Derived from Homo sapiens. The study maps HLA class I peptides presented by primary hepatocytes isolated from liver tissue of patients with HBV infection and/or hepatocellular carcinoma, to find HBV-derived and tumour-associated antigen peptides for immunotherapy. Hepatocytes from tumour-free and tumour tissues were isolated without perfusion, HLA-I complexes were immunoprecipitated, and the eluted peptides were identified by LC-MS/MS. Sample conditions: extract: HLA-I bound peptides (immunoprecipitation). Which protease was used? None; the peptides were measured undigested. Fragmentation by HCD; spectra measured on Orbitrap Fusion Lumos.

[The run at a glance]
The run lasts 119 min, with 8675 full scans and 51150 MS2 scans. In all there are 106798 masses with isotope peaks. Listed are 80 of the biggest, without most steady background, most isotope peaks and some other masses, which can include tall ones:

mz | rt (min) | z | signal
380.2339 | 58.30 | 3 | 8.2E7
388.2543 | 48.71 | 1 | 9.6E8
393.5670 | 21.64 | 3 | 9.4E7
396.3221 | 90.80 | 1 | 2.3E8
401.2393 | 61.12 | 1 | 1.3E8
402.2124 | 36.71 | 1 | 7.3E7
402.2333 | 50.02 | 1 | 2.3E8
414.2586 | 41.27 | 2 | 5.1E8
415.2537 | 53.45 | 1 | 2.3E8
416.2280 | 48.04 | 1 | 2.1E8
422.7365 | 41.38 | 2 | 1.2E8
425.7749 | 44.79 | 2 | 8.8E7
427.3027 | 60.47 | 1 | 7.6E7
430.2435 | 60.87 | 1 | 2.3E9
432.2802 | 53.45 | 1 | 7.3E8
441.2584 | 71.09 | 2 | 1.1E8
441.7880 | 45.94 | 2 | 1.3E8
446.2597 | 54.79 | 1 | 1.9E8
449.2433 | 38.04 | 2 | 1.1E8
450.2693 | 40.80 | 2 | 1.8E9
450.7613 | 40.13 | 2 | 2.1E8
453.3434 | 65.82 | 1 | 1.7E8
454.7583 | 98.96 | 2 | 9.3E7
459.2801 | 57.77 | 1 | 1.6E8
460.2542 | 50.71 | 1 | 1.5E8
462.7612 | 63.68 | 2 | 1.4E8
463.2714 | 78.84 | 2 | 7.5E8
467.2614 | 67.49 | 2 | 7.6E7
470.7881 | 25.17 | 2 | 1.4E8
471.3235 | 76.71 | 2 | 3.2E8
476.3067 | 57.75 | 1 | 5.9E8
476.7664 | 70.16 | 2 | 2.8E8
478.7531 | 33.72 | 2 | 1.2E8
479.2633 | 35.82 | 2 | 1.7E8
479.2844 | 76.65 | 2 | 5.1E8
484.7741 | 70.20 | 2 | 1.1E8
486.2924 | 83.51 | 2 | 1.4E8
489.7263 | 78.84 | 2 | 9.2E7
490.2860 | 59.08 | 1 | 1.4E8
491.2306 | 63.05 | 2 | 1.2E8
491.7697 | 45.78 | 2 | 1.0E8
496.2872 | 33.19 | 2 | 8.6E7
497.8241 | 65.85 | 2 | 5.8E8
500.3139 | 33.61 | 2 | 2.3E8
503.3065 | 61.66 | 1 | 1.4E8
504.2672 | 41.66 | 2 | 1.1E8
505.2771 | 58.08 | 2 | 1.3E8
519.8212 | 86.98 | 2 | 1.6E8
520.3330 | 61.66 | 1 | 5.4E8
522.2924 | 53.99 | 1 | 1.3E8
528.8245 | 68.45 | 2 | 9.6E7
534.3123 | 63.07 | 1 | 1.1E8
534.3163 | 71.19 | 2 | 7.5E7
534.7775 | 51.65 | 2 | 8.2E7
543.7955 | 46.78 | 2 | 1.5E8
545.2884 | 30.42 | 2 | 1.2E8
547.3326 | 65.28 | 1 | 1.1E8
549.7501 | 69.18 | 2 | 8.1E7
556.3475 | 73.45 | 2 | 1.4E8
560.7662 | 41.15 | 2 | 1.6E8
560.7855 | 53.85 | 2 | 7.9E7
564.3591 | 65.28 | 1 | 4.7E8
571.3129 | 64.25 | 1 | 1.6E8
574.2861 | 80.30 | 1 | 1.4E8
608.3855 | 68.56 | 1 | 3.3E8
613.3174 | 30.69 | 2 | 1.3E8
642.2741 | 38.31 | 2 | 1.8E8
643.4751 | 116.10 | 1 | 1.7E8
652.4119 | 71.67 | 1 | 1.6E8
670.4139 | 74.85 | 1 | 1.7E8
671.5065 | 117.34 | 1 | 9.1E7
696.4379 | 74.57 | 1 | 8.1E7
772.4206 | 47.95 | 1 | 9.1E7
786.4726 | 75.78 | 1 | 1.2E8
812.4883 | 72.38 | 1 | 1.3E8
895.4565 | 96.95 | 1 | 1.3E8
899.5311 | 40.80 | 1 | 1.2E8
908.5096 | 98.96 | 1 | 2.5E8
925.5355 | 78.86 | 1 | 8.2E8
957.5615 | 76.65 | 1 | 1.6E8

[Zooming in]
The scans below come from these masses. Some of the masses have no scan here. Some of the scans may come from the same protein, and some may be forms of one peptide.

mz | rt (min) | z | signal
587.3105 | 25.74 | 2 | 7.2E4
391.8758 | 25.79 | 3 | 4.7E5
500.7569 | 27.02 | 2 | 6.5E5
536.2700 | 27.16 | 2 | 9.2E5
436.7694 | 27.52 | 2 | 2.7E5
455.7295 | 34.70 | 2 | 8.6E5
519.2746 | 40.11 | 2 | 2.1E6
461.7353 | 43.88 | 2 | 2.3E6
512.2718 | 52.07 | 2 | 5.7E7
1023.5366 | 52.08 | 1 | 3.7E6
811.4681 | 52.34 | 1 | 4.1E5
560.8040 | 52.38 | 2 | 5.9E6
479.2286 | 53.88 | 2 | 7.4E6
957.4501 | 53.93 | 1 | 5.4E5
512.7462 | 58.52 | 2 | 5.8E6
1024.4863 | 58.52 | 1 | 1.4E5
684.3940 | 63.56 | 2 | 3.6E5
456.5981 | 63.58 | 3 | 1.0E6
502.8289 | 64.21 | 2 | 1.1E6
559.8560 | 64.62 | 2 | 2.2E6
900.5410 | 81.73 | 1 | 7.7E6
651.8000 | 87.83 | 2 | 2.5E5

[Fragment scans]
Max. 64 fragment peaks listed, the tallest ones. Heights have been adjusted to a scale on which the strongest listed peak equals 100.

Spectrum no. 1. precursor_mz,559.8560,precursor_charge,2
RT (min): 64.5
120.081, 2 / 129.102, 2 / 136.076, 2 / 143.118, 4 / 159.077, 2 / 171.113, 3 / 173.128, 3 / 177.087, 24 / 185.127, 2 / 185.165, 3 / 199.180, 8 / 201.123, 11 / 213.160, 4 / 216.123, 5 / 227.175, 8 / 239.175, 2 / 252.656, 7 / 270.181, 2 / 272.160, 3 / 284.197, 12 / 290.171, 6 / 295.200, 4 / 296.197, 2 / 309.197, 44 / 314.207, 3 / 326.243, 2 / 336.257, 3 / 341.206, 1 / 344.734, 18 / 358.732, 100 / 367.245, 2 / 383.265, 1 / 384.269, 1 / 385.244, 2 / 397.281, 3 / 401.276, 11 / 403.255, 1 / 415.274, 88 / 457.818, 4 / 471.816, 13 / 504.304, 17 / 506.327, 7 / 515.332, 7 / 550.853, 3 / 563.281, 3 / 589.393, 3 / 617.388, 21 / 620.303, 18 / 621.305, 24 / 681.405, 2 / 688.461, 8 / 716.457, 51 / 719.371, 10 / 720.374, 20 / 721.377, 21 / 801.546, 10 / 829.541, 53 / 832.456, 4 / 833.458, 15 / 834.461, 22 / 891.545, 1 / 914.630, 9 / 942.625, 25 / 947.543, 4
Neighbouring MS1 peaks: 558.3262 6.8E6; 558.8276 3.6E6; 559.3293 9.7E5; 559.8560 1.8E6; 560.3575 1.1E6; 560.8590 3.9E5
Peptide candidates:
1) RPLHLVLLSA: firm
From: Coagulation factor X (F10, P00742)
Matched peaks: 159.077: y2-H2O, 173.128: LS-CO internal, 177.087: y2, 185.165: LV-CO internal, 199.180: LL-CO internal, 201.123: LS internal, 213.160: LV internal, 227.175: LL internal, 272.160: y3-H2O, 290.171: y3, 296.197: LLS-H2O internal, 309.197: b5^2, 314.207: LLS internal, 326.243: LVL internal, 358.732: b6^2, 367.245: b3, 385.244: y4-H2O, 403.255: y4, 415.274: b7^2, 471.816: b8^2, 504.304: b4, 506.327: b9-H2O^2, 515.332: b9^2, 550.853: parent-H2O^2, 589.393: a5, 617.388: b5, 688.461: a6, 716.457: b6, 801.546: a7, 829.541: b7, 914.630: a8, 942.625: b8

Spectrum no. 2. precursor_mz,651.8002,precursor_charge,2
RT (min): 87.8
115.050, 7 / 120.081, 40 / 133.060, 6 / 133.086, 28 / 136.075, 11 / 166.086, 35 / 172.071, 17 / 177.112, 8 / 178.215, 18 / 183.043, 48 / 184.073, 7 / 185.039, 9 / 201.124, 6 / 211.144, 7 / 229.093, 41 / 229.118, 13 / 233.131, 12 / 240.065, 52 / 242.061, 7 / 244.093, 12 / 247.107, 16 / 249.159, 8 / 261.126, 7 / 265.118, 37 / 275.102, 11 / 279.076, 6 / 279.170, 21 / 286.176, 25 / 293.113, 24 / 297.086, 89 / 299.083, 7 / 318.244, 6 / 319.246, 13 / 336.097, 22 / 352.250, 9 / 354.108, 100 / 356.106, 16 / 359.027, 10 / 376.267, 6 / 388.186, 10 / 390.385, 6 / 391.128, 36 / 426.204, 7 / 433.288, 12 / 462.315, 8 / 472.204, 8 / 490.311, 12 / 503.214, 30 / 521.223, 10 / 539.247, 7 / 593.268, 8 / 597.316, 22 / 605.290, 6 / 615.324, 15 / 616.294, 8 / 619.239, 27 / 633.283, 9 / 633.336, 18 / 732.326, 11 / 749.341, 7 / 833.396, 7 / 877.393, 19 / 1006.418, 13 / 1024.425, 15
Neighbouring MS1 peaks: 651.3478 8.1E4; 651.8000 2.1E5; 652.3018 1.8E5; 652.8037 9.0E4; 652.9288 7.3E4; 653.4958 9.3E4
Peptide candidates:
1) EYLDIDQM(ox)IF: firm
From: Amine oxidase [copper-containing] 3 (AOC3, Q16853)
Matched peaks: 120.081: imm F, 136.075: imm Y, 166.086: y1, 265.118: a2, 275.102: b2-H2O, 279.170: y2, 293.113: b2, 388.186: b3-H2O, 391.128: DQM(ox) internal, 426.204: y3, 472.204: DIDQ internal, 503.214: b4-H2O, 521.223: b4, 605.290: y5-CH4SO, 616.294: b5-H2O, 749.341: b6, 833.396: y7-CH4SO, 877.393: b7, 1006.418: b8-H2O, 1024.425: b8

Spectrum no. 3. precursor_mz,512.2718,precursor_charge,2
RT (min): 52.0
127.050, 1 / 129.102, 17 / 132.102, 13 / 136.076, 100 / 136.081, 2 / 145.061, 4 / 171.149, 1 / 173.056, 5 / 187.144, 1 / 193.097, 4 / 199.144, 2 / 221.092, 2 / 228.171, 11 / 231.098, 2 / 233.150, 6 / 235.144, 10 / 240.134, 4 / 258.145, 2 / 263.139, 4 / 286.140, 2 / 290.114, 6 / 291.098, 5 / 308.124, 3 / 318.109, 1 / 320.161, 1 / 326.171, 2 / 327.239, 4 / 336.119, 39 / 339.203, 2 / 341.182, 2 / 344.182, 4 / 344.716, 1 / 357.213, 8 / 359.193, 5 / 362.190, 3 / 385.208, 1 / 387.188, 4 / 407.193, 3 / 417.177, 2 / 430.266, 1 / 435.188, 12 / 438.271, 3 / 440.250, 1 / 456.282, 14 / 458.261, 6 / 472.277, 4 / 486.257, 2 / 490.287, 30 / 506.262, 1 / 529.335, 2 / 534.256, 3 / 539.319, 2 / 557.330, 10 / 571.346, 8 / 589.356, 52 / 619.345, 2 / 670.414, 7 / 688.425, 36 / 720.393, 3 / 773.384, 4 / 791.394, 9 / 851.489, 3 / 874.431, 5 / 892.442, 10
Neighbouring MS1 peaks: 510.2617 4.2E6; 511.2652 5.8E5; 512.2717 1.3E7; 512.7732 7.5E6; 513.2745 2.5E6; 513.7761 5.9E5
Peptide candidates:
1) DGYVVKETI: firm
From: Ribosomal protein S6 kinase alpha-1 (RPS6KA1, Q15418)
Matched peaks: 132.102: y1, 136.076: imm Y, 145.061: a2, 171.149: VV-CO internal, 173.056: b2, 193.097: GY-CO internal, 199.144: VV internal, 221.092: GY internal, 228.171: VK internal, 231.098: ET internal, 233.150: y2, 235.144: YV-CO internal, 240.134: KE-H2O internal, 258.145: KE internal, 263.139: YV internal, 308.124: a3, 318.109: b3-H2O, 320.161: GYV internal, 327.239: VVK internal, 336.119: b3, 339.203: VKE-H2O internal, 341.182: KET-H2O internal, 344.182: y3-H2O, 344.716: y6^2, 357.213: VKE internal, 359.193: KET internal, 362.190: y3, 407.193: a4, 417.177: b4-H2O, 435.188: b4, 456.282: VVKE internal, 458.261: VKET internal, 472.277: y4-H2O, 490.287: y4, 506.262: a5, 534.256: b5, 571.346: y5-H2O, 589.356: y5, 670.414: y6-H2O, 688.425: y6, 773.384: b7-H2O, 791.394: b7, 851.489: y7, 874.431: b8-H2O, 892.442: b8

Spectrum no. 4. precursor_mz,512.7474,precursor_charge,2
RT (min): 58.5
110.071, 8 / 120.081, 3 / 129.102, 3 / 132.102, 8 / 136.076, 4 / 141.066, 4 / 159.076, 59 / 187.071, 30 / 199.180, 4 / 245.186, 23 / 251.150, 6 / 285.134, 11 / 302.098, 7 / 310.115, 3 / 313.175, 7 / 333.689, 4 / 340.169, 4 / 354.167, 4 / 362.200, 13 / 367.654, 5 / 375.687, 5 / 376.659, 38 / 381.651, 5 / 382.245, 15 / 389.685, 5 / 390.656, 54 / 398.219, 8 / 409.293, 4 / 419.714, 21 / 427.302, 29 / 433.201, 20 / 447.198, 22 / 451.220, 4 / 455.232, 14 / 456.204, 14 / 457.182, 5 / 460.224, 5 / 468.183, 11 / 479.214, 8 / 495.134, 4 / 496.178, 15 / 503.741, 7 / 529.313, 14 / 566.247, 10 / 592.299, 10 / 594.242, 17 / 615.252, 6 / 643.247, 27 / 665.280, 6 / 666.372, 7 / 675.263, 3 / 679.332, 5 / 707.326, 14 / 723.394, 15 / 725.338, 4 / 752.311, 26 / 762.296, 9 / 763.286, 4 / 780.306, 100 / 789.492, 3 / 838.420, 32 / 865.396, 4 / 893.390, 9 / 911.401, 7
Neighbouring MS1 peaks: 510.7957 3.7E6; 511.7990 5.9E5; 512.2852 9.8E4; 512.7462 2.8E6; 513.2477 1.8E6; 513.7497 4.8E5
Peptide candidates:
1) DADGHFHLI: firm
From: Phosphoacetylglucosamine mutase (PGM3, O95394)
Matched peaks: 110.071: imm H, 120.081: imm F, 132.102: y1, 159.076: a2, 187.071: b2, 245.186: y2, 251.150: HL internal, 285.134: HF internal, 302.098: b3, 310.115: DGH internal, 333.689: y5^2, 362.200: y6^2, 381.651: b7-H2O^2, 382.245: y3, 390.656: b7^2, 398.219: FHL internal, 419.714: y7^2, 447.198: b8^2, 455.232: y8^2, 457.182: DGHF internal, 468.183: a5, 479.214: GHFH internal, 496.178: b5, 503.741: parent-H2O^2, 529.313: y4, 615.252: a6, 643.247: b6, 666.372: y5, 723.394: y6, 752.311: a7, 762.296: b7-H2O, 780.306: b7, 838.420: y7, 865.396: a8, 893.390: b8

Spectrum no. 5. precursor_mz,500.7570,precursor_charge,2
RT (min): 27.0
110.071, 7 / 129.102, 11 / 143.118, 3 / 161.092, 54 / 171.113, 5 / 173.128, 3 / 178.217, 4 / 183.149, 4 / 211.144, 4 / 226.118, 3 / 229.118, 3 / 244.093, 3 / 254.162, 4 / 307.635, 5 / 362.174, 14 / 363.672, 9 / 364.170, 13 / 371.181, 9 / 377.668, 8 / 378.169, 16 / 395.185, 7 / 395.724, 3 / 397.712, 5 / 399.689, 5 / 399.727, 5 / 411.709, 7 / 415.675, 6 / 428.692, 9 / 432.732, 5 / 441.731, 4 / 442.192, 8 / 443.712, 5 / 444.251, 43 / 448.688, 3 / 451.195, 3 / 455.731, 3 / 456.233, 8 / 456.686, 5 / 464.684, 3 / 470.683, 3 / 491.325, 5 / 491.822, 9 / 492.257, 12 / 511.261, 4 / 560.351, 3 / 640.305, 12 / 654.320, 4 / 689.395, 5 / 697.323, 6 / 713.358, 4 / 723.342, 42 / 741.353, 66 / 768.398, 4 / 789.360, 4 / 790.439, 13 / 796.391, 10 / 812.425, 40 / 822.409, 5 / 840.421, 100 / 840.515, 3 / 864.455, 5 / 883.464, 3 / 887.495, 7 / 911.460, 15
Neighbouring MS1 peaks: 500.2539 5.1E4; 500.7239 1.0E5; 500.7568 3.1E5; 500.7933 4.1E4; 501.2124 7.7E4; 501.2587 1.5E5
Peptide candidates:
1) RPQEETVAA: firm
From: Rho GTPase-activating protein 26 (ARHGAP26, Q9UNA1) (or a close relative)
Matched peaks: 143.118: VA-CO internal, 161.092: y2, 171.113: VA internal, 226.118: PQ internal, 254.162: b2, 362.174: b6-H2O^2, 371.181: b6^2, 411.709: b7-H2O^2, 456.233: b8^2, 511.261: b4, 640.305: b5, 713.358: a6, 723.342: b6-H2O, 741.353: b6, 812.425: a7, 822.409: b7-H2O, 840.421: b7, 883.464: a8, 911.460: b8

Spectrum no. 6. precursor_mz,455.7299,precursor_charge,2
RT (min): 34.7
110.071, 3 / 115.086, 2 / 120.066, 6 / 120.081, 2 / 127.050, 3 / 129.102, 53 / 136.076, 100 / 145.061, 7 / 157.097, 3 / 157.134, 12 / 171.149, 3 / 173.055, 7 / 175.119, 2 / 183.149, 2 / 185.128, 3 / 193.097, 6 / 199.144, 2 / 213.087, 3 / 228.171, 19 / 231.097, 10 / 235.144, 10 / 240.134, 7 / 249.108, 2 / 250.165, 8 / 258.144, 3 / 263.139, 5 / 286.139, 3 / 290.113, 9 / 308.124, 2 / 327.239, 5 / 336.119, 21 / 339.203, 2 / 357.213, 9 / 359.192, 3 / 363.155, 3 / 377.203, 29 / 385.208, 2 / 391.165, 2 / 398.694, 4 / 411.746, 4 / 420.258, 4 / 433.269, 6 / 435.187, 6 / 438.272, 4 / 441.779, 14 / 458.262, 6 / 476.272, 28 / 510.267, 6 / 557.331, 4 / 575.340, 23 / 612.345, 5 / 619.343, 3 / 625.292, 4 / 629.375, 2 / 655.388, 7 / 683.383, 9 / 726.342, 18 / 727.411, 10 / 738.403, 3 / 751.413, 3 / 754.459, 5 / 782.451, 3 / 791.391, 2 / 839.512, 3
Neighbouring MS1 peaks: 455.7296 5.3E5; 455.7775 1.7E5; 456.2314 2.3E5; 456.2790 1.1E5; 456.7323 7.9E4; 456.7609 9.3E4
Against scan 3, this peptide measures about 113.08 Da lighter. Shared peaks include that scan's b2, b3, b4 and b7. Moved by the same mass: scan 3's y2 to 120.066 (y1 here), y3 to 249.108 (y2 here), y4 to 377.203 (y3 here), y5 to 476.272 (y4 here), y6 to 575.340 (y5 here).
Peptide candidates:
1) DGYVVKET: firm
From: Ribosomal protein S6 kinase alpha-1 (RPS6KA1, Q15418)
Matched peaks: 120.066: y1, 136.076: imm Y, 145.061: a2, 171.149: VV-CO internal, 173.055: b2, 199.144: VV internal, 228.171: VK internal, 231.097: y2-H2O, 235.144: YV-CO internal, 240.134: KE-H2O internal, 249.108: y2, 258.144: KE internal, 263.139: YV internal, 308.124: a3, 327.239: VVK internal, 336.119: b3, 339.203: VKE-H2O internal, 357.213: VKE internal, 359.192: y3-H2O, 377.203: y3, 435.187: b4, 458.262: y4-H2O, 476.272: y4, 557.331: y5-H2O, 575.340: y5, 738.403: y6, 791.391: b7

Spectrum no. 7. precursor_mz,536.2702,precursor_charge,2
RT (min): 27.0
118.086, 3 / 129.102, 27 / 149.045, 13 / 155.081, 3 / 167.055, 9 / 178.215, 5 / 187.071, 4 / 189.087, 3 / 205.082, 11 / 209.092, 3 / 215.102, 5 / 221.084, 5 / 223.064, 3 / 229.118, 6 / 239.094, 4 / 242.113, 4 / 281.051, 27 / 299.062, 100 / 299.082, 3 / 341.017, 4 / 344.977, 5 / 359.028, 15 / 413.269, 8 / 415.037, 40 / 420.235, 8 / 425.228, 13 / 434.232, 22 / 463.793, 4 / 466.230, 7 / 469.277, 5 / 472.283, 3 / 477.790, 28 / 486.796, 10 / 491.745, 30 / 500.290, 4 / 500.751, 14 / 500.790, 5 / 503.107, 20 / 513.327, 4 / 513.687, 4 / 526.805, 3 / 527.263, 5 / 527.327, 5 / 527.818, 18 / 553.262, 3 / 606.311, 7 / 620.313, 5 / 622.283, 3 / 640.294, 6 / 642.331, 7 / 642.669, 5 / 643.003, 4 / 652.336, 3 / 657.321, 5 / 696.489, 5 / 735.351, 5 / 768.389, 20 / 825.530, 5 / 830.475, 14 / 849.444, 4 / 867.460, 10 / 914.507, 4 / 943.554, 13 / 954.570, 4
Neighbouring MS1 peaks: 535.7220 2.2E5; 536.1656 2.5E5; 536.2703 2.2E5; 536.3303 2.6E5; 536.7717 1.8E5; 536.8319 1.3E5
Peptide candidates:
1) (pyro)-QPKESSKVDA: firm
From: Multidrug resistance-associated protein 1 (ABCC1, P33527)
Matched peaks: 187.071: y2-H2O, 205.082: y2, 209.092: b2, 425.228: b8-H2O^2, 434.232: b8^2, 466.230: b4, 491.745: b9^2, 527.263: parent-H2O^2, 553.262: b5, 606.311: y6, 622.283: b6-H2O, 640.294: b6, 735.351: y7, 768.389: b7, 849.444: b8-H2O, 867.460: b8

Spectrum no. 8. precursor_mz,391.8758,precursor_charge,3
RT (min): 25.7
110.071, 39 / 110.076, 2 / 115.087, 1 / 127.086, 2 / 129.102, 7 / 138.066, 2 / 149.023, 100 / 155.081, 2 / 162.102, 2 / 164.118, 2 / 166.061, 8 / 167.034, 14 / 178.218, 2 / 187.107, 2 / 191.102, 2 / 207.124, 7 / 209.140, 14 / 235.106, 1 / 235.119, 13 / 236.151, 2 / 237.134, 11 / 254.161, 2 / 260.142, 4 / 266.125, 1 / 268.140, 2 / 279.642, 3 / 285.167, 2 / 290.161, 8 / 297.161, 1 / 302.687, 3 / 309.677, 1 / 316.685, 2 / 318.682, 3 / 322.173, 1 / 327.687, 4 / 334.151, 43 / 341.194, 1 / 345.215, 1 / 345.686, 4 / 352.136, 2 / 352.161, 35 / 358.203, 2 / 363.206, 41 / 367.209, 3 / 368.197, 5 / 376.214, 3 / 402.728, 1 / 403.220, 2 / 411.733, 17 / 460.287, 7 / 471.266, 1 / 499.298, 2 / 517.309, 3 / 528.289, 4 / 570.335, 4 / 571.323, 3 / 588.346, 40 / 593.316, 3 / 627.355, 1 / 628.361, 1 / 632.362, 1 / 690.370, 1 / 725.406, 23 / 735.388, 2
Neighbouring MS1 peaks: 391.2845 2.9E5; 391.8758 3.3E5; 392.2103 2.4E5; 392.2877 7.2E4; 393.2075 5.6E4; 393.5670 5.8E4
Peptide candidates:
1) HVDPHQRLTA: firm
From: Ribosomal protein S6 kinase alpha-1 (RPS6KA1, Q15418) (or a close relative)
Matched peaks: 110.071: imm H, 191.102: y2, 207.124: PH-CO internal, 209.140: a2, 235.119: PH internal, 237.134: b2, 266.125: HQ internal, 285.167: QR internal, 334.151: b3-H2O, 352.161: b3, 363.206: y6^2, 402.728: y7-H2O^2, 403.220: y7-NH3^2, 411.733: y7^2, 460.287: y4, 499.298: QRLT internal, 570.335: y5-H2O, 571.323: y5-NH3, 588.346: y5, 632.362: PHQRL internal, 725.406: y6

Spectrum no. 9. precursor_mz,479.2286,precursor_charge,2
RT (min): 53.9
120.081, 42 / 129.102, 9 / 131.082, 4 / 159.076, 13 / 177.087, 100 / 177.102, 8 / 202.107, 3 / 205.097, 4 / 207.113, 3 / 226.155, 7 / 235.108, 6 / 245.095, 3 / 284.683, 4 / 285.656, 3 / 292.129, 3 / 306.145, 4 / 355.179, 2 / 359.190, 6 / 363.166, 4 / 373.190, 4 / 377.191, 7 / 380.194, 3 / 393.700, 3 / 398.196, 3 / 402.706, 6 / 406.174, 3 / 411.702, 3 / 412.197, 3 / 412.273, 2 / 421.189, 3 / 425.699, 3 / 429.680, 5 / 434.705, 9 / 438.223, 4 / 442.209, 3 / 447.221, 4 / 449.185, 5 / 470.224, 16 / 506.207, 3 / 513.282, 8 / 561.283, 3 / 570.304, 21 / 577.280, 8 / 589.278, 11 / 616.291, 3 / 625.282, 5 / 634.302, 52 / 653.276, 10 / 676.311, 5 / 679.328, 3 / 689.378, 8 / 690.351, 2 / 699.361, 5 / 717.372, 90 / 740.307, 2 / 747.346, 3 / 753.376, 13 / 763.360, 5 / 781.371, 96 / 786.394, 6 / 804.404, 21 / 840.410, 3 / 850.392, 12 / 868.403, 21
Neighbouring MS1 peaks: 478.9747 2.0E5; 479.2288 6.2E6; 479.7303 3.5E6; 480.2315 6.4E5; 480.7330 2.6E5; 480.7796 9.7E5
Peptide candidates:
1) KPM(ox)GFGFSA: firm
From: Stabilin-1 (STAB1, Q9NY15)
Matched peaks: 120.081: imm F, 159.076: y2-H2O, 177.087: y2, 177.102: GF-CO internal, 205.097: GF internal, 207.113: FS-CO internal, 226.155: b2, 235.108: FS internal, 245.095: PM(ox) internal, 292.129: GFS internal, 306.145: y3-H2O, 355.179: b3-H2O, 363.166: y4-H2O, 373.190: b3, 425.699: b8-H2O^2, 434.705: b8^2, 449.185: PM(ox)GF internal, 470.224: parent-H2O^2, 506.207: PM(ox)GFG internal, 513.282: b5-CH4SO, 570.304: b6-CH4SO, 577.280: b5, 616.291: b6-H2O, 634.302: b6, 653.276: PM(ox)GFGF internal, 717.372: b7-CH4SO, 753.376: a7, 763.360: b7-H2O, 781.371: b7, 804.404: b8-CH4SO, 840.410: a8, 850.392: b8-H2O, 868.403: b8

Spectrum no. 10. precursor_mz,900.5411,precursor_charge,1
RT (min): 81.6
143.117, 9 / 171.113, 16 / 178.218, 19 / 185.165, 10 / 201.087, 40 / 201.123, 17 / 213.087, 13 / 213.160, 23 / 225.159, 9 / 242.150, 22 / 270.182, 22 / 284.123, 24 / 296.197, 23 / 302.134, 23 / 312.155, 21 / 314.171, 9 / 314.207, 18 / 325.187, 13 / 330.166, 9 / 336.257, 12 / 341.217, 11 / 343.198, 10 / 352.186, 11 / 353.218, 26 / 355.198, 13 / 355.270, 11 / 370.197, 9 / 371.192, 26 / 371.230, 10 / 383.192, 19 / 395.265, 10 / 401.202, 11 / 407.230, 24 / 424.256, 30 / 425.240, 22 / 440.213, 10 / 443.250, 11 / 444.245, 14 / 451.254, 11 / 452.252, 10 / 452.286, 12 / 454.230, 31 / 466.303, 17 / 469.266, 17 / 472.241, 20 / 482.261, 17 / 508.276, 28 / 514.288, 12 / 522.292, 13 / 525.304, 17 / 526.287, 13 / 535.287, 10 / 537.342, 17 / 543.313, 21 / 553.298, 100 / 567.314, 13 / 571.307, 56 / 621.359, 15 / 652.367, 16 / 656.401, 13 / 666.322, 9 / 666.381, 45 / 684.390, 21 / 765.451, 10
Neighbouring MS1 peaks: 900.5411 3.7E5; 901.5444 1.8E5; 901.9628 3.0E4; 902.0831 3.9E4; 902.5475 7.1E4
Peptide candidates:
1) GLAETVLVV: good
2) GITAEVLVV: speculative
The fragments do not clearly separate these candidates.
From: Amine oxidase [copper-containing] 3 (AOC3, Q16853)
Matched peaks for the leading candidate: 143.117: a2, 171.113: b2, 242.150: b3, 284.123: AET-H2O internal, 296.197: TVL-H2O internal, 302.134: AET internal, 312.155: ETV-H2O internal, 314.171: LAE internal, 314.207: TVL internal, 330.166: ETV internal, 343.198: a4, 371.192: b4, 401.202: AETV internal, 443.250: ETVL internal, 444.245: a5, 454.230: b5-H2O, 472.241: b5, 543.313: a6, 553.298: b6-H2O, 571.307: b6, 656.401: a7, 666.381: b7-H2O, 684.390: b7, 765.451: b8-H2O

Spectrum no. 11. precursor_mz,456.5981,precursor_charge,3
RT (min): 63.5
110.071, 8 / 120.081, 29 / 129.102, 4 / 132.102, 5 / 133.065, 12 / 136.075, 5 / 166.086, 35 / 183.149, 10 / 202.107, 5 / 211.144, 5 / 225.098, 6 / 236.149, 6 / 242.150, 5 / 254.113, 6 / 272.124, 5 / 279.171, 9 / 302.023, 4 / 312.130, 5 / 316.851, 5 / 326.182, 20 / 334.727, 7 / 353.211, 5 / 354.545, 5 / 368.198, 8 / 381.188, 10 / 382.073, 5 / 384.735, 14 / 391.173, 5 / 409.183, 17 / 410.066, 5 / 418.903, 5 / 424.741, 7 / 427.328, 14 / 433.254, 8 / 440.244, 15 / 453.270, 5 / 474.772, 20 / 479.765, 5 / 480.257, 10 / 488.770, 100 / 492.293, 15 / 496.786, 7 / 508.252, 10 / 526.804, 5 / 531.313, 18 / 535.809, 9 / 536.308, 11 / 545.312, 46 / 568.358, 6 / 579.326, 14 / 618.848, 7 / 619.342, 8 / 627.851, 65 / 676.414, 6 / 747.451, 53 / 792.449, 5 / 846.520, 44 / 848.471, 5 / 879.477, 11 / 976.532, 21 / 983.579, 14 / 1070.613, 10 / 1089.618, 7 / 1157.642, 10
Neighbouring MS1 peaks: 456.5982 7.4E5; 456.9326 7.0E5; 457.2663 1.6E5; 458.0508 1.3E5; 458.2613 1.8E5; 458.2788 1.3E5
Peptide candidates:
1) LPSSHVARLQIF: firm
From: Structural maintenance of chromosomes flexible hinge domain-containing protein 1 (SMCHD1, A6NHR9)
Matched peaks: 110.071: imm H, 120.081: imm F, 166.086: y1, 183.149: a2, 211.144: b2, 225.098: SH internal, 242.150: LQ internal, 254.113: PSS-H2O internal, 272.124: PSS internal, 279.171: y2, 312.130: SSH internal, 409.183: PSSH internal, 418.903: y11^3, 424.741: b8^2, 492.293: y8^2, 508.252: PSSHV internal, 526.804: y9-H2O^2, 535.809: y9^2, 536.308: b10-H2O^2, 545.312: b10^2, 579.326: y10^2, 618.848: y11-H2O^2, 619.342: y11-NH3^2, 627.851: y11^2, 676.414: y5, 747.451: y6, 846.520: y7, 848.471: b8, 983.579: y8, 1070.613: y9, 1089.618: b10, 1157.642: y10

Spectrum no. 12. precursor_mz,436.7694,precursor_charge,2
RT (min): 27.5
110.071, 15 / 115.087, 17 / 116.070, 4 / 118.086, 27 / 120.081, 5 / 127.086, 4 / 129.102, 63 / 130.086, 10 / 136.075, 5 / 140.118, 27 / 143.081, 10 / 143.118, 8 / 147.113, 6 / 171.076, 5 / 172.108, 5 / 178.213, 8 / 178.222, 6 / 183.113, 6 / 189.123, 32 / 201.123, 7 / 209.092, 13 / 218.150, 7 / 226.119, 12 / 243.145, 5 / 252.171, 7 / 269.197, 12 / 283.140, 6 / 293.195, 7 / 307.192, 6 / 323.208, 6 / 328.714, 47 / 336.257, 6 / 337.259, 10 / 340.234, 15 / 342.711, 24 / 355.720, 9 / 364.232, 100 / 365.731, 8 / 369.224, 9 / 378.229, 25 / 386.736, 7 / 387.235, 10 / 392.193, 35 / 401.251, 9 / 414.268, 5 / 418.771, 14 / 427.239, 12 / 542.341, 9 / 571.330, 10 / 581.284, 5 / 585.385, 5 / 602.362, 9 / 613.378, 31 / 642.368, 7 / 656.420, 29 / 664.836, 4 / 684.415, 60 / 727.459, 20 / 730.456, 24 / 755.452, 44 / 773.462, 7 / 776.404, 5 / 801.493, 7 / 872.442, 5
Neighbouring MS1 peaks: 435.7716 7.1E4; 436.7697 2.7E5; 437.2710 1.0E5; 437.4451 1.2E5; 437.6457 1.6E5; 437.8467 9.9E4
Peptide candidates:
1) AAKRSGLAV: firm
From: Protein Tob2 (TOB2, Q14106)
Matched peaks: 115.087: a2, 118.086: y1, 143.081: b2, 189.123: y2, 342.711: b7^2, 365.731: y7^2, 369.224: b8-H2O^2, 378.229: b8^2, 401.251: y8^2, 571.330: b6, 602.362: y6, 656.420: a7, 684.415: b7, 727.459: a8, 730.456: y7, 755.452: b8, 801.493: y8

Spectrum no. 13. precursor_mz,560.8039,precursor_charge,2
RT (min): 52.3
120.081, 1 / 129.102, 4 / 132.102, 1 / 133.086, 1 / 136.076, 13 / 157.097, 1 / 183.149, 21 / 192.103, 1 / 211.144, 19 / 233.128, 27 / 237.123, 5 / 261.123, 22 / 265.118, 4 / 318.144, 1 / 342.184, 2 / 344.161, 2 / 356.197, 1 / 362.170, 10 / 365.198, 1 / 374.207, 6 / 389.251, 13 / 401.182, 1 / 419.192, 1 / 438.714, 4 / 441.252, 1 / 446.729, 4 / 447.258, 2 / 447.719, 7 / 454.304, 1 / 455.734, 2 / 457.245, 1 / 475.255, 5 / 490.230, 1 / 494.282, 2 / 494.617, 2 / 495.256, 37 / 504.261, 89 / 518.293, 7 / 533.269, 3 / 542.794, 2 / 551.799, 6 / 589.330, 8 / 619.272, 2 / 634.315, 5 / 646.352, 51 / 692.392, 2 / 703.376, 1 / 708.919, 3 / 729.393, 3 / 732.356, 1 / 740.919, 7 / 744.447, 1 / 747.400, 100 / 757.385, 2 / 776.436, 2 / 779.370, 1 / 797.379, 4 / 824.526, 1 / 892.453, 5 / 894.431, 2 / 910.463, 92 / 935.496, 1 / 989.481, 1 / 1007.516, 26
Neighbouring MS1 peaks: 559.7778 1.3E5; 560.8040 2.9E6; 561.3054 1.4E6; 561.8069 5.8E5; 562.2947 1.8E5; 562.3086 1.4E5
Peptide candidates:
1) LPYTGAETRI: firm
From: Lysyl oxidase homolog 3 (LOXL3, P58215)
Matched peaks: 132.102: y1, 136.076: imm Y, 183.149: a2, 211.144: b2, 233.128: PY-CO internal, 237.123: YT-CO internal, 261.123: PY internal, 265.118: YT internal, 344.161: PYT-H2O internal, 356.197: b3-H2O, 362.170: PYT internal, 365.198: y7-H2O^2, 374.207: b3, 389.251: y3, 419.192: PYTG internal, 446.729: y8-H2O^2, 447.258: a4, 455.734: y8^2, 457.245: b4-H2O, 475.255: b4, 490.230: PYTGA internal, 495.256: b9^2, 504.261: y9^2, 518.293: y4, 551.799: parent-H2O^2, 589.330: y5, 619.272: PYTGAE internal, 646.352: y6, 729.393: y7-H2O, 732.356: b7, 747.400: y7, 892.453: y8-H2O, 910.463: y8, 1007.516: y9

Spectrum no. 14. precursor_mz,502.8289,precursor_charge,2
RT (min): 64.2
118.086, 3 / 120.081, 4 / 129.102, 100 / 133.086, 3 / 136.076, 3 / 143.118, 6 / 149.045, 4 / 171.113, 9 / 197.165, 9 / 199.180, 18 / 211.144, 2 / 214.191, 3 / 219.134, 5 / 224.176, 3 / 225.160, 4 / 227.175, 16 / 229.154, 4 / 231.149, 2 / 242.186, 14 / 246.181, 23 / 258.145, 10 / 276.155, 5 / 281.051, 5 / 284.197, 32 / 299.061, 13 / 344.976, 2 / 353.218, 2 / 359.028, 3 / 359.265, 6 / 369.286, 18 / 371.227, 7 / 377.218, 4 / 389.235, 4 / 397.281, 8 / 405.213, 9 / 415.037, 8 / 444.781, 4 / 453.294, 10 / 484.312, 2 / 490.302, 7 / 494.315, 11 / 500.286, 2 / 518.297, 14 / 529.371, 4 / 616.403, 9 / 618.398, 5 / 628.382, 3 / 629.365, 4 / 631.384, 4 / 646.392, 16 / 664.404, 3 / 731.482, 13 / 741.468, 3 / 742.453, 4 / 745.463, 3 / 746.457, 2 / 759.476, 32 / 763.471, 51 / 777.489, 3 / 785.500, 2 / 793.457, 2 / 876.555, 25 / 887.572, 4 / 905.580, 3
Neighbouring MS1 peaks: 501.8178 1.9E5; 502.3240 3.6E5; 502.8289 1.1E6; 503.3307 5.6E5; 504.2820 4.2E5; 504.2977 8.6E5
Peptide candidates:
1) KIFSGLLKV: firm
From: Stabilin-1 (STAB1, Q9NY15)
Matched peaks: 118.086: y1, 120.081: imm F, 214.191: a2, 224.176: b2-H2O, 225.160: b2-NH3, 229.154: y2-NH3, 242.186: b2, 246.181: y2, 258.145: SGL internal, 284.197: GLL internal, 359.265: y3, 371.227: SGLL internal, 405.213: IFSG internal, 494.315: parent-NH3^2, 529.371: y5, 616.403: y6, 618.398: a6, 628.382: b6-H2O, 629.365: b6-NH3, 646.392: b6, 731.482: a7, 741.468: b7-H2O, 742.453: b7-NH3, 745.463: y7-H2O, 759.476: b7, 763.471: y7, 876.555: y8, 887.572: b8

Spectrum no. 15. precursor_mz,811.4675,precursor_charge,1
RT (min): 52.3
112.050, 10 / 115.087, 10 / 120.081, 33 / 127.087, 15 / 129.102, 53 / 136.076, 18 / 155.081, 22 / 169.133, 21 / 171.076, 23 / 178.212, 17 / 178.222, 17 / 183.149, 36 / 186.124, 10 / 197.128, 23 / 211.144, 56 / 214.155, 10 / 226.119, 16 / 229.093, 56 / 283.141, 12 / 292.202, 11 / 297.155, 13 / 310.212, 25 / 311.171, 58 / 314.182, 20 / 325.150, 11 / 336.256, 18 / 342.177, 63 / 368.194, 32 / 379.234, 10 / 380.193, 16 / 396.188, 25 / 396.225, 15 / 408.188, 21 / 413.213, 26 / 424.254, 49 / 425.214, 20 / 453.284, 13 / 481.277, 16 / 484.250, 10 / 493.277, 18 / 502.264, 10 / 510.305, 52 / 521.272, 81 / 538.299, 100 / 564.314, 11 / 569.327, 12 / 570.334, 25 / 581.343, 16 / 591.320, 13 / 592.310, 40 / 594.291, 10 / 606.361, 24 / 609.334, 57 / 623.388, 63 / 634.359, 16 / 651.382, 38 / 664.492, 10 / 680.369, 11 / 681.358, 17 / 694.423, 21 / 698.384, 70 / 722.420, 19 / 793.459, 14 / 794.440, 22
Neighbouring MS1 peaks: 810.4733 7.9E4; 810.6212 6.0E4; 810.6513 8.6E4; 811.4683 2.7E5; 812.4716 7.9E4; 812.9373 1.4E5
Peptide candidates:
1) IPVNGGLAA: firm
From: Transmembrane protein 126A (TMEM126A, Q9H061)
Matched peaks: 183.149: a2, 211.144: b2, 229.093: NGG internal, 310.212: b3, 311.171: PVN internal, 342.177: NGGL internal, 368.194: PVNG internal, 424.254: b4, 425.214: PVNGG internal, 453.284: a5, 481.277: b5, 502.264: y6, 510.305: a6, 521.272: b6-NH3, 538.299: b6, 623.388: a7, 634.359: b7-NH3, 651.382: b7, 681.358: y8-NH3, 694.423: a8, 698.384: y8, 722.420: b8, 793.459: parent-H2O, 794.440: parent-NH3

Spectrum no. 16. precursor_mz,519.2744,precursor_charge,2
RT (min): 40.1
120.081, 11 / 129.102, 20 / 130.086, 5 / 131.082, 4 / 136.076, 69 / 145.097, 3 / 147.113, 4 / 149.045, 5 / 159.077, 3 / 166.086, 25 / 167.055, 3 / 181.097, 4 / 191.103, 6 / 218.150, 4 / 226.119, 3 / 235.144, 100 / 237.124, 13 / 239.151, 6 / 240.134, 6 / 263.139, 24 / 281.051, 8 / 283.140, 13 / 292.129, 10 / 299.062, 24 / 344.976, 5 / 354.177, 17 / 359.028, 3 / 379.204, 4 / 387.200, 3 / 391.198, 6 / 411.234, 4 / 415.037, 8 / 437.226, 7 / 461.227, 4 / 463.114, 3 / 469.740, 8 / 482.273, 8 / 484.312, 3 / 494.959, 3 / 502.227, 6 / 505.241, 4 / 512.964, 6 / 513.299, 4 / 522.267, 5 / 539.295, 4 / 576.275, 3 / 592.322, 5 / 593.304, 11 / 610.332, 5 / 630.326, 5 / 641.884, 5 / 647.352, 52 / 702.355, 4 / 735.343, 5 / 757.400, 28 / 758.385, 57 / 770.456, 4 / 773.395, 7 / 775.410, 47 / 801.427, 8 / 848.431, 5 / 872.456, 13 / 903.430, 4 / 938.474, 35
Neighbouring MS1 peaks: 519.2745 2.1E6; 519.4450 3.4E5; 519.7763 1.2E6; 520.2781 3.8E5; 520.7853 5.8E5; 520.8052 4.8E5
Peptide candidates:
1) VYQKPGQAF: firm
From: Stabilin-1 (STAB1, Q9NY15)
Matched peaks: 120.081: imm F, 136.076: imm Y, 166.086: y1, 235.144: a2, 237.124: y2, 263.139: b2, 283.140: PGQ internal, 292.129: YQ internal, 354.177: PGQA internal, 391.198: b3, 411.234: QKPG internal, 461.227: y8-NH3^2, 469.740: y8^2, 502.227: y5-NH3, 630.326: y6-NH3, 647.352: y6, 758.385: y7-NH3, 775.410: y7, 801.427: b7, 872.456: b8, 938.474: y8

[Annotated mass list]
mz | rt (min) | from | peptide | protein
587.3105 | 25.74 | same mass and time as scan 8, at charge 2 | HVDPHQRLTA | RPS6KA1 (or a close relative)
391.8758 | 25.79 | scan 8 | HVDPHQRLTA | RPS6KA1 (or a close relative)
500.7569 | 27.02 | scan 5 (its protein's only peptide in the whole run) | RPQEETVAA | ARHGAP26 (or a close relative) (rests on one peptide)
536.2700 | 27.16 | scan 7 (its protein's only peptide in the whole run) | (pyro)-QPKESSKVDA | ABCC1 (rests on one peptide)
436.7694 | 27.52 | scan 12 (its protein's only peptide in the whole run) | AAKRSGLAV | TOB2 (rests on one peptide)
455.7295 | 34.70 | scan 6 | DGYVVKET | RPS6KA1
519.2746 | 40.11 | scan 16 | VYQKPGQAF | STAB1
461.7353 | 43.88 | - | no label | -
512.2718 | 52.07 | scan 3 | DGYVVKETI | RPS6KA1
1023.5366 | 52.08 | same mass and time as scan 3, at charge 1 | DGYVVKETI | RPS6KA1
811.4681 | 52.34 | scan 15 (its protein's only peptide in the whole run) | IPVNGGLAA | TMEM126A (rests on one peptide)
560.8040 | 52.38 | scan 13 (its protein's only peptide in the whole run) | LPYTGAETRI | LOXL3 (rests on one peptide)
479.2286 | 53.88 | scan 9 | KPM(ox)GFGFSA | STAB1
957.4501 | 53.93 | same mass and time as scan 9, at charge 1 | KPM(ox)GFGFSA | STAB1
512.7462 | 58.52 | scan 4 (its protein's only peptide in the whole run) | DADGHFHLI | PGM3 (rests on one peptide)
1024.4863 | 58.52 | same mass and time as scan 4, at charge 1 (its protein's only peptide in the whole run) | DADGHFHLI | PGM3 (rests on one peptide)
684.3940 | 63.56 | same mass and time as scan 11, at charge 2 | LPSSHVARLQIF | SMCHD1
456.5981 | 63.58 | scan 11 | LPSSHVARLQIF | SMCHD1
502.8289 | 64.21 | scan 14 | KIFSGLLKV | STAB1
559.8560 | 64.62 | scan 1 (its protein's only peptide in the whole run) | RPLHLVLLSA | F10 (rests on one peptide)
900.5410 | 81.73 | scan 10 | GLAETVLVV | AOC3
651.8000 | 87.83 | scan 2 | EYLDIDQM(ox)IF | AOC3

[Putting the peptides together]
- Scans 2 and 10: 2 peptides of Amine oxidase [copper-containing] 3 (AOC3, Q16853). These scans cover residues 175-184 and 454-462 of its 763 residues.
- Scans 3, 6 and 8: 3 peptides of Ribosomal protein S6 kinase alpha-1 (RPS6KA1, Q15418). These scans cover residues 416-424 and 657-666 of its 735 residues. 1 of the peptides could also come from a close relative.
- Scans 9, 14 and 16: 3 peptides of Stabilin-1 (STAB1, Q9NY15). These scans cover residues 291-299, 1738-1746 and 2504-2512 of its 2570 residues.